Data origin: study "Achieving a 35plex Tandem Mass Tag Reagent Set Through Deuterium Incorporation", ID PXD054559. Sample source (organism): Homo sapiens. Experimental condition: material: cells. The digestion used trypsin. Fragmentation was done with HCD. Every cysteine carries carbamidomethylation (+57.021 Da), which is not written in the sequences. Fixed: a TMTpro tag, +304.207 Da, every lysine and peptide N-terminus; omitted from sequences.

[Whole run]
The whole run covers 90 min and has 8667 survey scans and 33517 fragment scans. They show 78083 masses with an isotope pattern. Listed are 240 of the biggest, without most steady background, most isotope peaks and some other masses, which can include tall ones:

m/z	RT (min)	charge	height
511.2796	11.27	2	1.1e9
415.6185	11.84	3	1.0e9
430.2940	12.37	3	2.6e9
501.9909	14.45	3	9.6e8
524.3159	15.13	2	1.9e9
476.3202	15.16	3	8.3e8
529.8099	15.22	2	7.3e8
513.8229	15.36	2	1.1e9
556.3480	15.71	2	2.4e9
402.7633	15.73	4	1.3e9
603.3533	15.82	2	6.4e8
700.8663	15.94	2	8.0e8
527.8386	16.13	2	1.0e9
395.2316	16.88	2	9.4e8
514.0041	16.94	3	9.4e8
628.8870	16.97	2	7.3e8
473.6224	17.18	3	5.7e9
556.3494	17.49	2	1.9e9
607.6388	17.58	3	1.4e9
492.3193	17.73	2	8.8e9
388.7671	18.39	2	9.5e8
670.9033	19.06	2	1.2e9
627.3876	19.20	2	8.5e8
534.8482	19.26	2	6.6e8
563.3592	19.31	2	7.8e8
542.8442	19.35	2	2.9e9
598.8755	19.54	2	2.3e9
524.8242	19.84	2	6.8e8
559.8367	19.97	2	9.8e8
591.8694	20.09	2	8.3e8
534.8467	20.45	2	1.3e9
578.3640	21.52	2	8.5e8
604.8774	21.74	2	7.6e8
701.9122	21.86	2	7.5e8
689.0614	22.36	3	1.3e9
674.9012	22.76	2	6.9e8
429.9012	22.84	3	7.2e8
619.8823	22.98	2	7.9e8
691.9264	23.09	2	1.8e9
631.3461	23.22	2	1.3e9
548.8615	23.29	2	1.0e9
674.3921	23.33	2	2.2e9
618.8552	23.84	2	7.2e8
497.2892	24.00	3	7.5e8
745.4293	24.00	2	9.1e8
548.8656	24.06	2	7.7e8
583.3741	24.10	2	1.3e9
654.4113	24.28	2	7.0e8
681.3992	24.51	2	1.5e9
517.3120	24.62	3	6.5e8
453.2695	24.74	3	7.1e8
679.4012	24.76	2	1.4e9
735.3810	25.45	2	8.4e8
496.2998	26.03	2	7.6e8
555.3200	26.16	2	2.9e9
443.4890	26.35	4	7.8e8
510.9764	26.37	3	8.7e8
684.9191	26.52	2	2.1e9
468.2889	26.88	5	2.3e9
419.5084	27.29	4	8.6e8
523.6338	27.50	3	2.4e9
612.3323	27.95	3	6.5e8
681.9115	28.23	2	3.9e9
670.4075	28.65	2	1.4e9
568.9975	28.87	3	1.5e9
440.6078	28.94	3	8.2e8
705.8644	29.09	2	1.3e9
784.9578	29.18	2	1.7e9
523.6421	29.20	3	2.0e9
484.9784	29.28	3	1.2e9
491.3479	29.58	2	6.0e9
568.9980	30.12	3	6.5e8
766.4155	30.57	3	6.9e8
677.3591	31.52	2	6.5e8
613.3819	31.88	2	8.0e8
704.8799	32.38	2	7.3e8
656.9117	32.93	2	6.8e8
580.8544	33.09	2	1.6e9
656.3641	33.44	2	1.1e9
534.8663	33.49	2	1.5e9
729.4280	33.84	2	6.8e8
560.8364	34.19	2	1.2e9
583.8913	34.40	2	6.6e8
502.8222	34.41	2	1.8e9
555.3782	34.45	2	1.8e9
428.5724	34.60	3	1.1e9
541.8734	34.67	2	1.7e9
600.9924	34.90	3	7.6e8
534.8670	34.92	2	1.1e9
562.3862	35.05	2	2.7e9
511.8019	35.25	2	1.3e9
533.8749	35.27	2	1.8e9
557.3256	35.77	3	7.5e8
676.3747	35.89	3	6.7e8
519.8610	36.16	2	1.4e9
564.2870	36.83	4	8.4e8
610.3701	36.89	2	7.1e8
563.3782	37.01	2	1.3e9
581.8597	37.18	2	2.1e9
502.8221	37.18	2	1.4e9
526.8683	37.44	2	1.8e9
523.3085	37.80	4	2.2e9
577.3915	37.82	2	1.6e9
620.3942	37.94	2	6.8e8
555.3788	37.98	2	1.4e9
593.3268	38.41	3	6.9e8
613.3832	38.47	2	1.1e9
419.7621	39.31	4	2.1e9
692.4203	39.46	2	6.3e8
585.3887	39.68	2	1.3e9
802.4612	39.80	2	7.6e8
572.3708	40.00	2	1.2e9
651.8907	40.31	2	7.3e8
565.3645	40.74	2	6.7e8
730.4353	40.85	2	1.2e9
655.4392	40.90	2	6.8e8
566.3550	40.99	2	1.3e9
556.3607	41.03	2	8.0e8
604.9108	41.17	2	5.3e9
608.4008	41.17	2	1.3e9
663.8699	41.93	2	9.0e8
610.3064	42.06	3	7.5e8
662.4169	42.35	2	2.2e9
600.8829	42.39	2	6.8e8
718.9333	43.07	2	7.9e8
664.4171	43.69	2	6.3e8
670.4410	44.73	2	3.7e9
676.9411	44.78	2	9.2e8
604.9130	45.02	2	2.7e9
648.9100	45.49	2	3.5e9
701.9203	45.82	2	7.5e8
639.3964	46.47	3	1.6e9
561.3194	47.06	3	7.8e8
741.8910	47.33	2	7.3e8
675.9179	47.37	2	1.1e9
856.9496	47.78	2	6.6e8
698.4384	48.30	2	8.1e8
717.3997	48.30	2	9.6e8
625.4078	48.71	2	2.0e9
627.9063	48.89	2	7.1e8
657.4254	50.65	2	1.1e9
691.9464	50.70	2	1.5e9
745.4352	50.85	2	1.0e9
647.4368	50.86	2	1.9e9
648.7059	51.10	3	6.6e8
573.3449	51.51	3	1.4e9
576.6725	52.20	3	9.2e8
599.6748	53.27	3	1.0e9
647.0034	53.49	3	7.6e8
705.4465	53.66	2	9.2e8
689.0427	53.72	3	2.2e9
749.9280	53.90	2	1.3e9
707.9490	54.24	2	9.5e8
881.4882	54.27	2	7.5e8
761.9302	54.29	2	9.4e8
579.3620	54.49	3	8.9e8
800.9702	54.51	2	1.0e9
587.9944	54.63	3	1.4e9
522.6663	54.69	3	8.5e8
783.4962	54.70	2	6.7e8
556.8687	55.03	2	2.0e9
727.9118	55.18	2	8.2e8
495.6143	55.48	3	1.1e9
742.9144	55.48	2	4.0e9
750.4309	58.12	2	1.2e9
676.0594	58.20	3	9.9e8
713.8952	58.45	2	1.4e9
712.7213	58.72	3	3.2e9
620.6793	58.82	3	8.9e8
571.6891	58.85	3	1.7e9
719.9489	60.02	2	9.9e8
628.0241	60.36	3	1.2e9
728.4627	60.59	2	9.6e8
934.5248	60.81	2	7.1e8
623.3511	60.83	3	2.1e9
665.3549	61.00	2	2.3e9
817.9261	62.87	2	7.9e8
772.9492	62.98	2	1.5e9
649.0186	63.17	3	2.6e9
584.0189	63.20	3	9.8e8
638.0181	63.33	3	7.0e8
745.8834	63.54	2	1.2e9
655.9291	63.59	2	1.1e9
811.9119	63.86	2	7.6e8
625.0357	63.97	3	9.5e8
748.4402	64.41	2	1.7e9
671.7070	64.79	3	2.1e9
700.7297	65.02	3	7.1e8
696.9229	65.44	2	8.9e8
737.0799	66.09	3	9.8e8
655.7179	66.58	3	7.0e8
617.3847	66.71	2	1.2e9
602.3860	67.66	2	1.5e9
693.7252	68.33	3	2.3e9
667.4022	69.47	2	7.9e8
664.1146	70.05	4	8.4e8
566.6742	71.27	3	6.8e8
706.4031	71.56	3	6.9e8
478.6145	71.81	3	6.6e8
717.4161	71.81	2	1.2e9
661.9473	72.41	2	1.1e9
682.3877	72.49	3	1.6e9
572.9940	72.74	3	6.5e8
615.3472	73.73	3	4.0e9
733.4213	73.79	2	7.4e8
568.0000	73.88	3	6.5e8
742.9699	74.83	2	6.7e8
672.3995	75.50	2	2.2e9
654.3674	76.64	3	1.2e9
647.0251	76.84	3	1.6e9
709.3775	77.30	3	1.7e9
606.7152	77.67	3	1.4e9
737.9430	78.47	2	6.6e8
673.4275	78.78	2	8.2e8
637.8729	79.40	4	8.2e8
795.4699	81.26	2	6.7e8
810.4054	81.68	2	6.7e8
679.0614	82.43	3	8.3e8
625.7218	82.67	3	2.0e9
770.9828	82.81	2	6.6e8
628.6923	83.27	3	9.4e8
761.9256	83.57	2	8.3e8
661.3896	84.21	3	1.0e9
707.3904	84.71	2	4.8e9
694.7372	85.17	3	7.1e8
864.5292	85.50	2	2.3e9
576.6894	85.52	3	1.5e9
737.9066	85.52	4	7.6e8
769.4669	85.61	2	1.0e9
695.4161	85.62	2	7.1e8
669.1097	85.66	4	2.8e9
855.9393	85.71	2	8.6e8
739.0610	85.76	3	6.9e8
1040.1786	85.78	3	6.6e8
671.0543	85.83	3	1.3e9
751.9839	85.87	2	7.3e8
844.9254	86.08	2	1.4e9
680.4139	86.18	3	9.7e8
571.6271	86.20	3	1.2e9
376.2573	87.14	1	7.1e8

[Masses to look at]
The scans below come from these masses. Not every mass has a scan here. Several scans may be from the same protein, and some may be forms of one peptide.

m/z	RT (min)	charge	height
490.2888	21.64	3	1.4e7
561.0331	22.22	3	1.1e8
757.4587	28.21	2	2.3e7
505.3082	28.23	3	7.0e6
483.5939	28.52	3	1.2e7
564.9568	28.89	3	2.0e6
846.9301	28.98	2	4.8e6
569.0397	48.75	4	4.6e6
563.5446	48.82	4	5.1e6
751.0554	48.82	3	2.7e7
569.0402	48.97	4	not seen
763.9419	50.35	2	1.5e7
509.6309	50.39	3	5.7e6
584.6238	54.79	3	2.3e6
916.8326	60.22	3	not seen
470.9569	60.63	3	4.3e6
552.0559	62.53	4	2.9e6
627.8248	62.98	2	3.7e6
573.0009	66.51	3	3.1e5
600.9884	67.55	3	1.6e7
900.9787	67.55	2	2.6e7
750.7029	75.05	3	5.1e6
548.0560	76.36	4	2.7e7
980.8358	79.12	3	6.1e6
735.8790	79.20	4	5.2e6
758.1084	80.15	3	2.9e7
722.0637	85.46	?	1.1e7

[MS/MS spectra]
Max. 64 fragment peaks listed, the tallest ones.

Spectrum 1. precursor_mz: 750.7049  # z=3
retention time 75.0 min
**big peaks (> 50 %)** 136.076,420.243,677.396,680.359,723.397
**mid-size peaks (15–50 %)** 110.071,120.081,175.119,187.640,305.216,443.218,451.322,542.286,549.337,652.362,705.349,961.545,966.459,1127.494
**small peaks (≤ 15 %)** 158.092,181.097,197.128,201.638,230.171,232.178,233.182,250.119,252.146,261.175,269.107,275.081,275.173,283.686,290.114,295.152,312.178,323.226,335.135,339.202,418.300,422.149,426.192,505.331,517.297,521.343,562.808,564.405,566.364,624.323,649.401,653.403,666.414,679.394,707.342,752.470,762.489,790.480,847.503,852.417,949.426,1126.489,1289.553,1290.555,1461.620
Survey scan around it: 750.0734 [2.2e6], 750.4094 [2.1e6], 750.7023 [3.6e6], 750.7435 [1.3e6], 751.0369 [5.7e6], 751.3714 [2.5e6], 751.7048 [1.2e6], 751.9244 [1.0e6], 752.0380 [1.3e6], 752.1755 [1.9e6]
Peptide call: PFQLGNYCNFYVMHR (high, 99%)
From: Cell division cycle and apoptosis regulator protein 1 (CCAR1, Q8IX12)
Ions assigned: 175.119: y1+; 312.178: y2+; 443.218: y3+; 542.286: y4+; 705.349: y5+; 852.417: y6+; 966.459: y7+; 1126.489: y8+; 1289.553: y9+; 549.337: b2+; 677.396: b3+; 790.480: b4+; 847.503: b5+; 961.545: b6+; 158.092: y1-NH3+; 295.152: y2-NH3+; 426.192: y3-NH3+; 949.426: y7-NH3+; 521.343: a2+; 649.401: a3+; 762.489: a4+; 269.107: internal-MH; 275.081: internal-CN; 335.135: internal-GNY; 422.149: internal-CNF; 110.071: imm. H; 120.081: imm. F; 136.076: imm. Y; 305.216: whole tag; 1127.494: y8+ isotope; 1290.555: y9+ isotope

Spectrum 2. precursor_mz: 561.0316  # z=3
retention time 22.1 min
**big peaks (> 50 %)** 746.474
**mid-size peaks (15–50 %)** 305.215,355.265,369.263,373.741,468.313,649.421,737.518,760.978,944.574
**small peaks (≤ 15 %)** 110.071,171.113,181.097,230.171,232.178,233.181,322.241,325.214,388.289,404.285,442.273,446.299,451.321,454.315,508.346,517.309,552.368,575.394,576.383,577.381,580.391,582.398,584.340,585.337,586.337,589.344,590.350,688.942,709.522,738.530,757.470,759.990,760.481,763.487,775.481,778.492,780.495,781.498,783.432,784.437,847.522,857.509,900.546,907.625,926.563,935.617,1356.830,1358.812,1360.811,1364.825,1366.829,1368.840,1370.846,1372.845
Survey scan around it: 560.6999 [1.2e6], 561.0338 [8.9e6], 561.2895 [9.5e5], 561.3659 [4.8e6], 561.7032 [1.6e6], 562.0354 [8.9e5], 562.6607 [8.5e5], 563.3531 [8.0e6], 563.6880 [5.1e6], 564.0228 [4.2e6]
Peptide call: KPTPPTK (high, 99%)
From: CD2-associated protein (CD2AP, Q9Y5K6)
Ions assigned: 451.321: y1+; 552.368: y2+; 649.421: y3+; 325.214: y3++; 746.474: y4+; 373.741: y4++; 847.522: y5+; 944.574: y6+; 737.518: b1+; 369.263: b1++; 935.617: b3+; 468.313: b3++; 926.563: y6-H2O+; 709.522: a1+; 907.625: a3+; 305.215: whole tag

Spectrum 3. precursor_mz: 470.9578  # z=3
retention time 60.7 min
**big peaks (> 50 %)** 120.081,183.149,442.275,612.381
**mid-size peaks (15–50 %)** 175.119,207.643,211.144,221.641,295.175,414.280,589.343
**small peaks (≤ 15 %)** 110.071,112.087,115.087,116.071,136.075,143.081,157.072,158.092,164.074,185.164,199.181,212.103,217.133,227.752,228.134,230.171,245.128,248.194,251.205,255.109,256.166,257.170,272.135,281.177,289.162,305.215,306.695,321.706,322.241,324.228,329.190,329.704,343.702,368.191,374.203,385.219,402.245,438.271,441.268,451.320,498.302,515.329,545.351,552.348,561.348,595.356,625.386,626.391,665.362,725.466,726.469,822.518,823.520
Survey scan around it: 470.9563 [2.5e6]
Peptide call: HFPIPLINR (high, 99%)
From: E3 ubiquitin-protein ligase RNF213 (RNF213, Q63HN8)
Ions assigned: 175.119: y1+; 289.162: y2+; 402.245: y3+; 515.329: y4+; 612.381: y5+; 306.695: y5++; 725.466: y6+; 822.518: y7+; 442.275: b1+; 221.641: b1++; 589.343: b2+; 295.175: b2++; 343.702: b3++; 158.092: y1-NH3+; 272.135: y2-NH3+; 385.219: y3-NH3+; 498.302: y4-NH3+; 595.356: y5-NH3+; 414.280: a1+; 561.348: a2+; 183.149: internal-PI-CO; 211.144: internal-PI; 217.133: internal-FP-CO; 228.134: internal-IN; 245.128: internal-FP; 324.228: internal-IPL; 438.271: internal-PLIN; 110.071: imm. H; 112.087: imm. R-NH3; 120.081: imm. F; 305.215: whole tag

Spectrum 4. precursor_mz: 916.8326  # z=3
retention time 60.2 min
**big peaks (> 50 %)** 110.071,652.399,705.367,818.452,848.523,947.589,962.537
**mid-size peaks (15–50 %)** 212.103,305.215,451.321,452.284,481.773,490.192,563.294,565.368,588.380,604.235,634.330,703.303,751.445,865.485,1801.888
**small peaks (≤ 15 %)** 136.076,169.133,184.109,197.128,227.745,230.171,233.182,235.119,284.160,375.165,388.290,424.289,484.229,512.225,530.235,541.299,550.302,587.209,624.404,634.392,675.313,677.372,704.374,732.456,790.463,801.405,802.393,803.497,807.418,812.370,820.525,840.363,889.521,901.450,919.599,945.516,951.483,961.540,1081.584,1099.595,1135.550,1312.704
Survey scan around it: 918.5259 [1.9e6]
Peptide call: FLSPVVPNYDNVHPNYHK (high, 99%)
From: Eukaryotic translation initiation factor 3 subunit L (EIF3L, Q9Y262)
Ions assigned: 451.321: y1+; 588.380: y2+; 751.445: y3+; 865.485: y4+; 962.537: y5+; 481.773: y5++; 1099.595: y6+; 550.302: y6++; 1312.704: y8+; 1801.888: y12+; 901.450: y12++; 452.284: b1+; 565.368: b2+; 652.399: b3+; 848.523: b5+; 947.589: b6+; 945.516: y5-NH3+; 705.367: y9-H2O++; 634.392: b3-H2O+; 424.289: a1+; 624.404: a3+; 820.525: a5+; 919.599: a6+; 169.133: internal-PV-CO; 184.109: internal-PN-CO; 197.128: internal-PV; 212.103: internal-PN; 235.119: internal-HP; 284.160: internal-SPV; 375.165: internal-PNY; 490.192: internal-PNYD; 512.225: internal-HPNY; 604.235: internal-PNYDN; 703.303: internal-PNYDNV; 110.071: imm. H; 136.076: imm. Y; 305.215: whole tag

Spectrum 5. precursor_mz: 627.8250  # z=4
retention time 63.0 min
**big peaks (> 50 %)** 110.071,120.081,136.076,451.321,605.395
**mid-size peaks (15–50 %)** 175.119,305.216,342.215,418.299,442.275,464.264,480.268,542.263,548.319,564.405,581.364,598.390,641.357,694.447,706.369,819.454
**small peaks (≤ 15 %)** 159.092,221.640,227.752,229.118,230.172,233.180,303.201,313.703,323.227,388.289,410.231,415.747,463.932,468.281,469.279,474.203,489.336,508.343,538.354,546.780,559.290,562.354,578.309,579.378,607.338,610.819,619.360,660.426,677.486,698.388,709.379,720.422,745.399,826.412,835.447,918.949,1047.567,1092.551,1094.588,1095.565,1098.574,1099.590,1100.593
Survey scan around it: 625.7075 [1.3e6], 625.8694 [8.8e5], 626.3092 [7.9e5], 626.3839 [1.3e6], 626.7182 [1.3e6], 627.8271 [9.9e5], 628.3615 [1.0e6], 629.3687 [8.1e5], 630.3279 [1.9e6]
Peptide call: no peptide assigned

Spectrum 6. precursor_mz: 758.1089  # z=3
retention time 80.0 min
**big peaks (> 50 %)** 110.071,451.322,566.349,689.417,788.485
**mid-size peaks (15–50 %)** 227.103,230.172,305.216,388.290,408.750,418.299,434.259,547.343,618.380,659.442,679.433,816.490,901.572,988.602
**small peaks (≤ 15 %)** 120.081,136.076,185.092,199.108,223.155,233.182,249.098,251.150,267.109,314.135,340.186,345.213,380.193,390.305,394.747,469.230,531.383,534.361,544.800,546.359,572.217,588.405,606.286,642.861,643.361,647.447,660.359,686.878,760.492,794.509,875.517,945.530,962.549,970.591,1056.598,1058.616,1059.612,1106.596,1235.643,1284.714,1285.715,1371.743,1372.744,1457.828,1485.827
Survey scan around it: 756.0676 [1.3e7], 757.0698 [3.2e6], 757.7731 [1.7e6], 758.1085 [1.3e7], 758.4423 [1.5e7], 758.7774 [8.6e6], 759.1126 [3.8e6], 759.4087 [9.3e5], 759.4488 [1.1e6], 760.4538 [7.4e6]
Peptide call: EIAAVISPELEHLDK (high, 99%)
From: E3 ubiquitin-protein ligase RNF213 (RNF213, Q63HN8)
Ions assigned: 451.322: y1+; 566.349: y2+; 679.433: y3+; 816.490: y4+; 408.750: y4++; 945.530: y5+; 1058.616: y6+; 1284.714: y8+; 642.861: y8++; 1371.743: y9+; 434.259: b1+; 547.343: b2+; 618.380: b3+; 689.417: b4+; 788.485: b5+; 901.572: b6+; 988.602: b7+; 970.591: b7-H2O+; 760.492: a5+; 185.092: internal-SP; 199.108: internal-PE-CO; 223.155: internal-HL-CO; 227.103: internal-PE; 249.098: internal-EH-H2O; 251.150: internal-HL; 267.109: internal-EH; 314.135: internal-SPE; 340.186: internal-PEL; 380.193: internal-LEH; 469.230: internal-PELE; 606.286: internal-PELEH; 110.071: imm. H; 305.216: whole tag; 643.361: y8++ isotope; 1059.612: y6+ isotope; 1285.715: y8+ isotope; 1372.744: y9+ isotope

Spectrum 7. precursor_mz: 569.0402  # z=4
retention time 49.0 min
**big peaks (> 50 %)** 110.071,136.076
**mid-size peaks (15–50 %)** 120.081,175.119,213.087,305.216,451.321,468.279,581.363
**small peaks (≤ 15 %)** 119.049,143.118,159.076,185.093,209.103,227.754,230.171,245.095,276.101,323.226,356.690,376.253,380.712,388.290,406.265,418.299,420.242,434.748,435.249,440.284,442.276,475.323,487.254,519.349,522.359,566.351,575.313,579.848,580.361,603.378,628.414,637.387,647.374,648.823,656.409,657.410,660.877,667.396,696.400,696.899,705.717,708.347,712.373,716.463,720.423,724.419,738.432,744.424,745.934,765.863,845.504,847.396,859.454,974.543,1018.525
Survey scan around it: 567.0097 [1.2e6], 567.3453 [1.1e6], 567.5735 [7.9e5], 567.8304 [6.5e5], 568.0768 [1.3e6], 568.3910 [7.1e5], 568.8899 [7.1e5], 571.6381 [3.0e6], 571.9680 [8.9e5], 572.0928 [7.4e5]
Peptide call: YIYDSAFHPDTGEK + a sodium ion in place of a proton (+21.982 Da) (site open) (fairly high, 90%)
From: Sideroflexin-1 (SFXN1, Q9H9B4)
Ions assigned: 451.321: y1+; 580.361: y2+; 637.387: y3+; 738.432: y4+; 468.279: b1+; 581.363: b2+; 744.424: b3+; 859.454: b4+; 847.396: b12++; 720.423: y4-H2O+; 440.284: a1+; 159.076: internal-SA; 110.071: imm. H; 120.081: imm. F; 136.076: imm. Y; 305.216: whole tag

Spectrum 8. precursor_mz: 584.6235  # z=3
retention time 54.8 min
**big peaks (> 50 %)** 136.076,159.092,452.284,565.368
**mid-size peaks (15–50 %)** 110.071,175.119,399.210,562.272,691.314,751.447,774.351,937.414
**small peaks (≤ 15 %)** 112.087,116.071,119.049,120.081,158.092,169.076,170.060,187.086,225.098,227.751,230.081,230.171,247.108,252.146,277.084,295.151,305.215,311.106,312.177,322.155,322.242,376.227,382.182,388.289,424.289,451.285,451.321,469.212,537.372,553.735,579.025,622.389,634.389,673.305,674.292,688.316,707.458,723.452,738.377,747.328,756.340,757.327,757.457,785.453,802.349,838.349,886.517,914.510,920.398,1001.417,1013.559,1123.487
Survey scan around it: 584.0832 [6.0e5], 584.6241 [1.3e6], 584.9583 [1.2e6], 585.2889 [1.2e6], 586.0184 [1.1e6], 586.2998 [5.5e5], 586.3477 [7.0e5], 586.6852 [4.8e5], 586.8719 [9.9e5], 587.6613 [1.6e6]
Peptide call: FIWYM[Oxidation]EYSHR (high, 99%)
From: Heme A synthase COX15 (COX15, Q7KZN9)
Ions assigned: 175.119: y1+; 312.177: y2+; 399.210: y3+; 562.272: y4+; 691.314: y5+; 838.349: y6+; 1001.417: y7+; 452.284: b1+; 565.368: b2+; 751.447: b3+; 914.510: b4+; 158.092: y1-NH3+; 295.151: y2-NH3+; 382.182: y3-NH3+; 673.305: y5-H2O+; 674.292: y5-NH3+; 774.351: y6-CH4SO+; 937.414: y7-CH4SO+; 424.289: a1+; 537.372: a2+; 723.452: a3+; 886.517: a4+; 225.098: internal-SH; 277.084: internal-M[Oxidation]E; 311.106: internal-YM[Oxidation]; 110.071: imm. H; 112.087: imm. R-NH3; 120.081: imm. F; 136.076: imm. Y; 159.092: imm. W; 305.215: whole tag

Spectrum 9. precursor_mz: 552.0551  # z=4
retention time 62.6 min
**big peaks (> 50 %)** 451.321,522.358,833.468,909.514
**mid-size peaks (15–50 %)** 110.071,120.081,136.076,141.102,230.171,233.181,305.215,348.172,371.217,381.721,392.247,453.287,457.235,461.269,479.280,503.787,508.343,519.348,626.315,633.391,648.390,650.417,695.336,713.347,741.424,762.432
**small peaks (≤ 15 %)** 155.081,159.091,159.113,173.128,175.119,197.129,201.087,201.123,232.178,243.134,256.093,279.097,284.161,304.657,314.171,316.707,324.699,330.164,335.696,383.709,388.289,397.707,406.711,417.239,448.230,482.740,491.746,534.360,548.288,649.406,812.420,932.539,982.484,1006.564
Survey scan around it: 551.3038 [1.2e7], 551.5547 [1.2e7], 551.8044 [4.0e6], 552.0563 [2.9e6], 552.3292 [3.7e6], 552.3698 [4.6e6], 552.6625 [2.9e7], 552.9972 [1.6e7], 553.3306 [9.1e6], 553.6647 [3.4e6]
Peptide call: SSM[Oxidation]SVTSLEAELQAK (high, 99%)
From: Sideroflexin-1 (SFXN1, Q9H9B4)
Ions assigned: 451.321: y1+; 522.358: y2+; 650.417: y3+; 392.247: b1+; 479.280: b2+; 626.315: b3+; 713.347: b4+; 812.420: b5+; 633.391: y3-NH3+; 461.269: b2-H2O+; 695.336: b4-H2O+; 982.484: b7-H2O+; 314.171: internal-LEA; 330.164: internal-SLE; 305.215: whole tag

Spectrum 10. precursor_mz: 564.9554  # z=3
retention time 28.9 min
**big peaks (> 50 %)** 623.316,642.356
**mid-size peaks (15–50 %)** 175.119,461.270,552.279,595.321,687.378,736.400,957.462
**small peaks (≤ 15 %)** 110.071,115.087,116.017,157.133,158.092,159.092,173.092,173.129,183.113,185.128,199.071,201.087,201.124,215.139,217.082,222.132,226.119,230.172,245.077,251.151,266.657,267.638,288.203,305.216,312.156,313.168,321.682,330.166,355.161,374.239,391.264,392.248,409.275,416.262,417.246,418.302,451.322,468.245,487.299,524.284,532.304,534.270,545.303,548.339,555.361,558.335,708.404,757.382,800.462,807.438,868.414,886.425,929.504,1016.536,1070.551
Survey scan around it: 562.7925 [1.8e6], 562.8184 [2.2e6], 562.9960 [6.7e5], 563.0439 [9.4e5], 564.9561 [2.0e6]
Peptide call: SCALAEDPQELR (high, 99%)
From: Cell division cycle and apoptosis regulator protein 1 (CCAR1, Q8IX12)
Ions assigned: 175.119: y1+; 288.203: y2+; 417.246: y3+; 545.303: y4+; 642.356: y5+; 321.682: y5++; 757.382: y6+; 886.425: y7+; 957.462: y8+; 1070.551: y9+; 392.248: b1+; 552.279: b2+; 623.316: b3+; 736.400: b4+; 807.438: b5+; 158.092: y1-NH3+; 313.168: y5-NH3++; 868.414: y7-H2O+; 534.270: b2-H2O+; 524.284: a2+; 595.321: a3+; 708.404: a4+; 157.133: internal-AL-CO; 173.092: internal-AE-CO; 185.128: internal-AL; 201.087: internal-AE; 217.082: internal-ED-CO; 226.119: internal-PQ; 245.077: internal-ED; 355.161: internal-PQE; 468.245: internal-PQEL; 305.216: whole tag

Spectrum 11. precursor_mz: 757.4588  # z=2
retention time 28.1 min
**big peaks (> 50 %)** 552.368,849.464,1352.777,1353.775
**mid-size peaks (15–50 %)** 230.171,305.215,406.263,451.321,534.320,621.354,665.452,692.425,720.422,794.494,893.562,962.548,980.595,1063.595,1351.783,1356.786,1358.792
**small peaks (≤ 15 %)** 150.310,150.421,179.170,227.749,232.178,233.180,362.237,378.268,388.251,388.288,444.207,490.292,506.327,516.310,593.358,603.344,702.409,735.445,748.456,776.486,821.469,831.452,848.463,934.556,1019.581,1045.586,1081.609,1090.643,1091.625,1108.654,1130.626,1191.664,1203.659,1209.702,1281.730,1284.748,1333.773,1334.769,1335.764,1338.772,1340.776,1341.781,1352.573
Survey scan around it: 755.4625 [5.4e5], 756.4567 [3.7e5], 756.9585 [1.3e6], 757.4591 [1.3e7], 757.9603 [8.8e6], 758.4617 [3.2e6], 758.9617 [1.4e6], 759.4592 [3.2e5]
Peptide call: TQSVEITK (high, 99%)
From: CD2-associated protein (CD2AP, Q9Y5K6)
Ions assigned: 451.321: y1+; 552.368: y2+; 665.452: y3+; 794.494: y4+; 893.562: y5+; 980.595: y6+; 1108.654: y7+; 406.263: b1+; 534.320: b2+; 621.354: b3+; 720.422: b4+; 849.464: b5+; 962.548: b6+; 1063.595: b7+; 776.486: y4-H2O+; 1090.643: y7-H2O+; 1091.625: y7-NH3+; 516.310: b2-H2O+; 603.344: b3-H2O+; 702.409: b4-H2O+; 831.452: b5-H2O+; 1045.586: b7-H2O+; 378.268: a1+; 506.327: a2+; 593.358: a3+; 692.425: a4+; 821.469: a5+; 934.556: a6+; 748.456: precursor-H2O++; 444.207: internal-QSVE; 305.215: whole tag

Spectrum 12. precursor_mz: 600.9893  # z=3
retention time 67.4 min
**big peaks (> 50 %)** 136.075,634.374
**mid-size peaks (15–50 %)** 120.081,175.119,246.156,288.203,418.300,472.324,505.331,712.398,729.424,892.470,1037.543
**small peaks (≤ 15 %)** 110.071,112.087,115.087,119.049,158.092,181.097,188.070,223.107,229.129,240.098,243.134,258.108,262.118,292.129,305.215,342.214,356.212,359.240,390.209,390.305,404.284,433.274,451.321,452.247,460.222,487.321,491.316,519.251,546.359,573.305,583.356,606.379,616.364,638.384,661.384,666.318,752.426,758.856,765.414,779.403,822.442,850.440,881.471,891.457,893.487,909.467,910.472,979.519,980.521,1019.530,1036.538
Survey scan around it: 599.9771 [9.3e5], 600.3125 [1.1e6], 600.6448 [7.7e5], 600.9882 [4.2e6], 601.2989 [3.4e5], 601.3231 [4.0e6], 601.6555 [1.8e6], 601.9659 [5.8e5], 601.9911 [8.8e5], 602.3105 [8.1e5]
Peptide call: ISEMGSYQELLAR (high, 99%)
From: Multidrug resistance-associated protein 1 (ABCC1, P33527)
Ions assigned: 175.119: y1+; 246.156: y2+; 359.240: y3+; 472.324: y4+; 729.424: y6+; 979.519: y8+; 1036.538: y9+; 418.300: b1+; 505.331: b2+; 634.374: b3+; 765.414: b4+; 822.442: b5+; 909.467: b6+; 158.092: y1-NH3+; 229.129: y2-NH3+; 342.214: y3-NH3+; 583.356: y5-H2O+; 712.398: y6-NH3+; 356.212: y6-H2O++; 487.321: b2-H2O+; 616.364: b3-H2O+; 891.457: b6-H2O+; 390.305: a1+; 606.379: a3+; 881.471: a6+; 240.098: internal-QE-H2O; 243.134: internal-EL; 258.108: internal-QE; 292.129: internal-YQ; 112.087: imm. R-NH3; 136.075: imm. Y; 305.215: whole tag; 910.472: b6+ isotope

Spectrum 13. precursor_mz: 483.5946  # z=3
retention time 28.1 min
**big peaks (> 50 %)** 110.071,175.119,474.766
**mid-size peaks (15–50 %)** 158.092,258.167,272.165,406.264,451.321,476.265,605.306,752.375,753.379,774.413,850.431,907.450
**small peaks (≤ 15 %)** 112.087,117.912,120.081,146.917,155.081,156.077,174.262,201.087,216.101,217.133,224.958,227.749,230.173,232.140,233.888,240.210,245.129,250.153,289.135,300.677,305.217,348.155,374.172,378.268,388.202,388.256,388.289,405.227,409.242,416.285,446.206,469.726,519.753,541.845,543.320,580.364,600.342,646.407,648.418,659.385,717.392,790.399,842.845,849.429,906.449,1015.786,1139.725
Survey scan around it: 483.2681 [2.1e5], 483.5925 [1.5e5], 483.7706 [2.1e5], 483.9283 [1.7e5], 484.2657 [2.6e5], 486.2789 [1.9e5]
Peptide call: THGPFEAVMR (high, 99%)
From: E3 ubiquitin-protein ligase RNF213 (RNF213, Q63HN8)
Ions assigned: 175.119: y1+; 405.227: y3+; 476.265: y4+; 605.306: y5+; 752.375: y6+; 849.429: y7+; 906.449: y8+; 406.264: b1+; 543.320: b2+; 272.165: b2++; 600.342: b3+; 300.677: b3++; 158.092: y1-NH3+; 289.135: y2-NH3+; 388.202: y3-NH3+; 378.268: a1+; 155.081: internal-GP; 201.087: internal-EA; 217.133: internal-PF-CO; 245.129: internal-PF; 348.155: internal-FEA; 374.172: internal-PFE; 110.071: imm. H; 112.087: imm. R-NH3; 120.081: imm. F; 305.217: whole tag

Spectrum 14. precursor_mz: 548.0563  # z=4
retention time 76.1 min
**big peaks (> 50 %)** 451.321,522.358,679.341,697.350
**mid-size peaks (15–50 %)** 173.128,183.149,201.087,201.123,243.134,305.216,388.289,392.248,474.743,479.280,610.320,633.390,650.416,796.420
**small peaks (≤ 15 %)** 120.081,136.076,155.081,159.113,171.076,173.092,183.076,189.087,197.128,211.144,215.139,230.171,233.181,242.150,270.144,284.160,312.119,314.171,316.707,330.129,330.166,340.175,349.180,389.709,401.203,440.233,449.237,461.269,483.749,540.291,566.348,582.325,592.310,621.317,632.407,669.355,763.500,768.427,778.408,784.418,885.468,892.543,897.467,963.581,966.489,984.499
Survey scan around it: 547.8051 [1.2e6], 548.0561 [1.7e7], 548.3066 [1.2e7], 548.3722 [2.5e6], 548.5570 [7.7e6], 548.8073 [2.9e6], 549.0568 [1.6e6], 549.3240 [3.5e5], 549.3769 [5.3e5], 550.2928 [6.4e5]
Relative to scan 9, this peptide measures about 16.00 Da lighter. Recurring here: scan 9's b1+, b2+, y1+, y2+ and y3+. Moved by the same mass: scan 9's b3+ to 610.320, b4+ to 697.350, b5+ to 796.420.
Peptide call: SSMSVTSLEAELQAK (high, 99%)
From: Sideroflexin-1 (SFXN1, Q9H9B4)
Ions assigned: 451.321: y1+; 522.358: y2+; 650.416: y3+; 763.500: y4+; 892.543: y5+; 963.581: y6+; 392.248: b1+; 479.280: b2+; 610.320: b3+; 697.350: b4+; 796.420: b5+; 897.467: b6+; 984.499: b7+; 632.407: y3-H2O+; 633.390: y3-NH3+; 461.269: b2-H2O+; 592.310: b3-H2O+; 679.341: b4-H2O+; 778.408: b5-H2O+; 966.489: b7-H2O+; 582.325: a3+; 669.355: a4+; 768.427: a5+; 171.076: internal-TS-H2O; 173.092: internal-EA-CO; 173.128: internal-VT-CO; 183.076: internal-EA-H2O; 189.087: internal-TS; 201.087: internal-EA; 201.123: internal-VT; 215.139: internal-LE-CO; 242.150: internal-LQ; 243.134: internal-LE; 312.119: internal-EAE-H2O; 314.171: internal-LEA; 330.129: internal-EAE; 330.166: internal-SLE; 401.203: internal-SLEA; 305.216: whole tag

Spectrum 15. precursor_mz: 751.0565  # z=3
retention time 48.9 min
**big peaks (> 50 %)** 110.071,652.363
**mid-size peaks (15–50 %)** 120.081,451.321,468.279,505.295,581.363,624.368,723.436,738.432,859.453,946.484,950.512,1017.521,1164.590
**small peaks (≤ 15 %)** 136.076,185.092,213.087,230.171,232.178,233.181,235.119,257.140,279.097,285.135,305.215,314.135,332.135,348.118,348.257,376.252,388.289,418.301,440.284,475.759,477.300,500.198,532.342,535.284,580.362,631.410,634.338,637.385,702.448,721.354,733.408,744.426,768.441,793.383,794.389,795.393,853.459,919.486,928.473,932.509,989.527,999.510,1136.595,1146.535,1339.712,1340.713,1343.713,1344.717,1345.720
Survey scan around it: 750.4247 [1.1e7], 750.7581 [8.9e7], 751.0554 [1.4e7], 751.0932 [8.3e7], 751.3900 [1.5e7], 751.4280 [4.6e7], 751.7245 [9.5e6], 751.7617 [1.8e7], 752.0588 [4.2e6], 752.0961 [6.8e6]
Against scan 7, the neutral mass is about 21.98 Da lighter. Recurring here: scan 7's b1+, b2+, b3+, b4+, y1+, y2+, y3+ and y4+.
Peptide call: YIYDSAFHPDTGEK (high, 99%)
From: Sideroflexin-1 (SFXN1, Q9H9B4)
Ions assigned: 451.321: y1+; 580.362: y2+; 637.385: y3+; 738.432: y4+; 853.459: y5+; 950.512: y6+; 475.759: y6++; 468.279: b1+; 581.363: b2+; 744.426: b3+; 859.453: b4+; 946.484: b5+; 1017.521: b6+; 1164.590: b7+; 932.509: y6-H2O+; 535.284: y7-H2O++; 928.473: b5-H2O+; 999.510: b6-H2O+; 440.284: a1+; 989.527: a6+; 1136.595: a7+; 185.092: internal-PD-CO; 213.087: internal-PD; 235.119: internal-HP; 257.140: internal-FH-CO; 279.097: internal-YD; 285.135: internal-FH; 314.135: internal-PDT; 500.198: internal-PDTGE; 110.071: imm. H; 120.081: imm. F; 136.076: imm. Y; 305.215: whole tag

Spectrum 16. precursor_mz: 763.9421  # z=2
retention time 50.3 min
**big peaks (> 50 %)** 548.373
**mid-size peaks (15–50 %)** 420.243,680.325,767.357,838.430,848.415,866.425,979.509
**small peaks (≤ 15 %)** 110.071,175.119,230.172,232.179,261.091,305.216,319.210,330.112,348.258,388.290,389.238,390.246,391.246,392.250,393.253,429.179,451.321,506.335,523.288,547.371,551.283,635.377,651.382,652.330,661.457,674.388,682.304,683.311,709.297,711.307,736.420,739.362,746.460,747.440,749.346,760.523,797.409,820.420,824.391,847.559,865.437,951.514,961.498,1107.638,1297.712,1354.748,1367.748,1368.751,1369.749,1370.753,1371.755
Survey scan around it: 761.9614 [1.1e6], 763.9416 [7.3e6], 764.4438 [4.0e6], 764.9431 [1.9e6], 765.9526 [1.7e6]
Peptide call: DMESVIPK (high, 99%)
From: Oxysterol-binding protein-related protein 1 (OSBPL1A, Q9BXW6)
Ions assigned: 451.321: y1+; 548.373: y2+; 661.457: y3+; 760.523: y4+; 847.559: y5+; 1107.638: y7+; 420.243: b1+; 551.283: b2+; 680.325: b3+; 767.357: b4+; 866.425: b5+; 979.509: b6+; 749.346: b4-H2O+; 848.415: b5-H2O+; 961.498: b6-H2O+; 392.250: a1+; 523.288: a2+; 652.330: a3+; 739.362: a4+; 838.430: a5+; 951.514: a6+; 261.091: internal-ME; 305.216: whole tag

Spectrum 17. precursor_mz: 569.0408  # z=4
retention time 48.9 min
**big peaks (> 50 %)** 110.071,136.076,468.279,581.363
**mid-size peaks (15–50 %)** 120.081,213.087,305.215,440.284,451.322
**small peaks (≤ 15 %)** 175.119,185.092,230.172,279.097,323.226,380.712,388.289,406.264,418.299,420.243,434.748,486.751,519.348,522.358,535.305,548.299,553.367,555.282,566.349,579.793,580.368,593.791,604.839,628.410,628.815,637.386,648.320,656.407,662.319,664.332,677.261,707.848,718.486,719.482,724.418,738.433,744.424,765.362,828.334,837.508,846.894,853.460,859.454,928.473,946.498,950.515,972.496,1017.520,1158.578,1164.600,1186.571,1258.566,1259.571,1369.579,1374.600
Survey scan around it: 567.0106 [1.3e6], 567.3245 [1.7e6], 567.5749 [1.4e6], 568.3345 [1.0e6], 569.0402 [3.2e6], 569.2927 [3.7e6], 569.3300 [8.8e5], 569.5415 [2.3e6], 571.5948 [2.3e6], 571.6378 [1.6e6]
The same precursor as scan 7 and at about the same time. Shared peaks include that scan's b1+, b2+, b3+, b4+, y1+, y2+, y3+ and y4+.
Peptide call: YIYDSAFHPDTGEK with a sodium ion in place of a proton (+21.982 Da) (unlocalised) (fairly high, 90%)
From: Sideroflexin-1 (SFXN1, Q9H9B4)
Ions assigned: 451.322: y1+; 580.368: y2+; 637.386: y3+; 738.433: y4+; 972.496: y6+; 486.751: y6++; 555.282: y7++; 628.815: y8++; 664.332: y9++; 707.848: y10++; 765.362: y11++; 846.894: y12++; 468.279: b1+; 581.363: b2+; 744.424: b3+; 859.454: b4+; 1017.520: b6+; 1164.600: b7+; 928.473: b5-H2O+; 440.284: a1+; 553.367: a2+; 279.097: internal-YD; 110.071: imm. H; 120.081: imm. F; 136.076: imm. Y; 305.215: whole tag

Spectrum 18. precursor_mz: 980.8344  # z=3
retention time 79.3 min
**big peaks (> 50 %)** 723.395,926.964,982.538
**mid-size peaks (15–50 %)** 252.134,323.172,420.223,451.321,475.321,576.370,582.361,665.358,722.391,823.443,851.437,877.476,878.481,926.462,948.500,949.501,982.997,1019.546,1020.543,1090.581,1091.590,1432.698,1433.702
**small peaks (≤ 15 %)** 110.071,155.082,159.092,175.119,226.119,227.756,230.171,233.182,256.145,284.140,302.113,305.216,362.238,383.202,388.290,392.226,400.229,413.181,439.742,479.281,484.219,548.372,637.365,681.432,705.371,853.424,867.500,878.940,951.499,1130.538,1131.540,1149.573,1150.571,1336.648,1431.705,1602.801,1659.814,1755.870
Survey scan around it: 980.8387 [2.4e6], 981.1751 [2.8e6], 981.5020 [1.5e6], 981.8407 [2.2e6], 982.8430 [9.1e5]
Peptide call: GLTWDAAAPPGPAPWEAPEPPQPQR (high, 99%)
From: MARVEL domain-containing protein 3 (MARVELD3, Q96A59)
Ions assigned: 175.119: y1+; 400.229: y3+; 722.391: y6+; 851.437: y7+; 1431.705: y12+; 362.238: b1+; 475.321: b2+; 576.370: b3+; 877.476: b5+; 948.500: b6+; 1019.546: b7+; 1090.581: b8+; 383.202: y3-NH3+; 705.371: y6-NH3+; 1131.540: y10-NH3+; 548.372: a3+; 226.119: internal-GPA; 252.134: internal-PPG; 323.172: internal-PPQ; 413.181: internal-PWE; 420.223: internal-PPQP; 484.219: internal-APWE; 159.092: imm. W; 305.216: whole tag; 878.481: b5+ isotope; 1091.590: b8+ isotope

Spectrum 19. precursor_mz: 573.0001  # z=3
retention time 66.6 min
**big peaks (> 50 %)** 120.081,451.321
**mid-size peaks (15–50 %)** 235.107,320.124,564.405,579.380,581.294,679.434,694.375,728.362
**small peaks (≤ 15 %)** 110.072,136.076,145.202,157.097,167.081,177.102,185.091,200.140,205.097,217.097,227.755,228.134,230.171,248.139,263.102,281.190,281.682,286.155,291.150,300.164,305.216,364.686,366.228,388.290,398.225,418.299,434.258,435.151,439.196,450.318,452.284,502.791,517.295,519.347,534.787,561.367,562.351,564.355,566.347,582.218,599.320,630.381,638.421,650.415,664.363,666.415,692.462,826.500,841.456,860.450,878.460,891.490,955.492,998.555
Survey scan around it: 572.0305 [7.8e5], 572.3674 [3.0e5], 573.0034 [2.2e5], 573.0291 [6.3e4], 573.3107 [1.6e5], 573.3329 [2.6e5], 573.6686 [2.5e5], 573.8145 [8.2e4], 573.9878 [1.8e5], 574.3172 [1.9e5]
Peptide call: EM[Oxidation]LPSFLQK (high, 99%)
From: Oxysterol-binding protein-related protein 1 (OSBPL1A, Q9BXW6)
Ions assigned: 451.321: y1+; 579.380: y2+; 692.462: y3+; 434.258: b1+; 581.294: b2+; 694.375: b3+; 878.460: b5+; 561.367: y2-H2O+; 562.351: y2-NH3+; 281.682: y2-NH3++; 517.295: b2-CH4SO+; 630.381: b3-CH4SO+; 860.450: b5-H2O+; 157.097: internal-PS-CO; 167.081: internal-PS-H2O; 185.091: internal-PS; 217.097: internal-SF-H2O; 235.107: internal-SF; 120.081: imm. F; 305.216: whole tag

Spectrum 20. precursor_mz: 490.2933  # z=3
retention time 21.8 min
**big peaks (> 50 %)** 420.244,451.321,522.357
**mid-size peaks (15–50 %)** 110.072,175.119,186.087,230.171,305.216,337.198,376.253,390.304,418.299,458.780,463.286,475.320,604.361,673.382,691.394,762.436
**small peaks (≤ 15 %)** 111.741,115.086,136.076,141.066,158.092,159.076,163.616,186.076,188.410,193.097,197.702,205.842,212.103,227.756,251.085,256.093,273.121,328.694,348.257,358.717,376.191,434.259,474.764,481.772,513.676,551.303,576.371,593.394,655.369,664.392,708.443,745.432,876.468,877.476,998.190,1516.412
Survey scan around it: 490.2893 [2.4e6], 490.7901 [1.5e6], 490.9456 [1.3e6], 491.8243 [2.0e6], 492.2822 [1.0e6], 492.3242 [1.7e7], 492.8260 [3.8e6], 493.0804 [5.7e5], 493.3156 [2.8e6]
Peptide call: LGESANAAK (high, 99%)
From: Sideroflexin-1 (SFXN1, Q9H9B4)
Ions assigned: 451.321: y1+; 522.357: y2+; 593.394: y3+; 418.299: b1+; 475.320: b2+; 604.361: b3+; 691.394: b4+; 762.436: b5+; 876.468: b6+; 673.382: b4-H2O+; 390.304: a1+; 576.371: a3+; 141.066: internal-SA-H2O; 158.092: internal-AN-CO; 159.076: internal-SA; 186.087: internal-AN; 273.121: internal-SAN; 305.216: whole tag

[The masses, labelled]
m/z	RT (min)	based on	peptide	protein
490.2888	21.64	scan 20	LGESANAAK	SFXN1
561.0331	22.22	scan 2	KPTPPTK	CD2AP
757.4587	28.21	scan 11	TQSVEITK	CD2AP
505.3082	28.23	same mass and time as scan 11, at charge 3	TQSVEITK	CD2AP
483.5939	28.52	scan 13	THGPFEAVMR	RNF213
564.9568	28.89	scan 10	SCALAEDPQELR	CCAR1
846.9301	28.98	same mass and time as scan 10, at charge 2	SCALAEDPQELR	CCAR1
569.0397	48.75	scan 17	YIYDSAFHPDTGEK and a sodium ion in place of a proton (+21.982 Da), position not fixed by the fragments	SFXN1
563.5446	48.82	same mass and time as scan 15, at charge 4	YIYDSAFHPDTGEK	SFXN1
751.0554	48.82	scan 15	YIYDSAFHPDTGEK	SFXN1
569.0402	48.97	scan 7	YIYDSAFHPDTGEK and a sodium ion in place of a proton (+21.982 Da), position not fixed by the fragments	SFXN1
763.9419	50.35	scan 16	DMESVIPK	OSBPL1A
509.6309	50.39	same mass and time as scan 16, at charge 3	DMESVIPK	OSBPL1A
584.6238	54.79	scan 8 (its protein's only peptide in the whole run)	FIWYM[Oxidation]EYSHR	COX15 (rests on one peptide)
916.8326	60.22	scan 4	FLSPVVPNYDNVHPNYHK	EIF3L
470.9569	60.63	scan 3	HFPIPLINR	RNF213
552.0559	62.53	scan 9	SSM[Oxidation]SVTSLEAELQAK	SFXN1
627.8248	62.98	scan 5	not assigned	-
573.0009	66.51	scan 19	EM[Oxidation]LPSFLQK	OSBPL1A
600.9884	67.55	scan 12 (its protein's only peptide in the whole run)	ISEMGSYQELLAR	ABCC1 (rests on one peptide)
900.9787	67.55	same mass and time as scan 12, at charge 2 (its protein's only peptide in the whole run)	ISEMGSYQELLAR	ABCC1 (rests on one peptide)
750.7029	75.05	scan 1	PFQLGNYCNFYVMHR	CCAR1
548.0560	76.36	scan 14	SSMSVTSLEAELQAK	SFXN1
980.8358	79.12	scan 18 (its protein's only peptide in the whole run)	GLTWDAAAPPGPAPWEAPEPPQPQR	MARVELD3 (rests on one peptide)
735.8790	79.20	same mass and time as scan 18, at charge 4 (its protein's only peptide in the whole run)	GLTWDAAAPPGPAPWEAPEPPQPQR	MARVELD3 (rests on one peptide)
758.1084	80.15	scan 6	EIAAVISPELEHLDK	RNF213
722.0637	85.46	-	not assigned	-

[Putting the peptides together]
- Scans 1 and 10: 2 peptides of Cell division cycle and apoptosis regulator protein 1 (CCAR1, Q8IX12). These scans cover residues 410-424 and 464-475 of its 1150 residues.
- Scans 2 and 11: 2 peptides of CD2-associated protein (CD2AP, Q9Y5K6). These scans cover residues 254-261 and 391-397 of its 639 residues.
- Scans 3, 6 and 13: 3 peptides of E3 ubiquitin-protein ligase RNF213 (RNF213, Q63HN8). These scans cover residues 3160-3168, 3967-3976 and 4680-4694 of its 5207 residues.
- Scans 7, 9, 14, 15, 17 and 20: 3 peptides of Sideroflexin-1 (SFXN1, Q9H9B4). These scans cover residues 73-86, 215-223 and 291-305 of its 322 residues.
- Scans 16 and 19: 2 peptides of Oxysterol-binding protein-related protein 1 (OSBPL1A, Q9BXW6). These scans cover residues 392-400 and 862-869 of its 950 residues.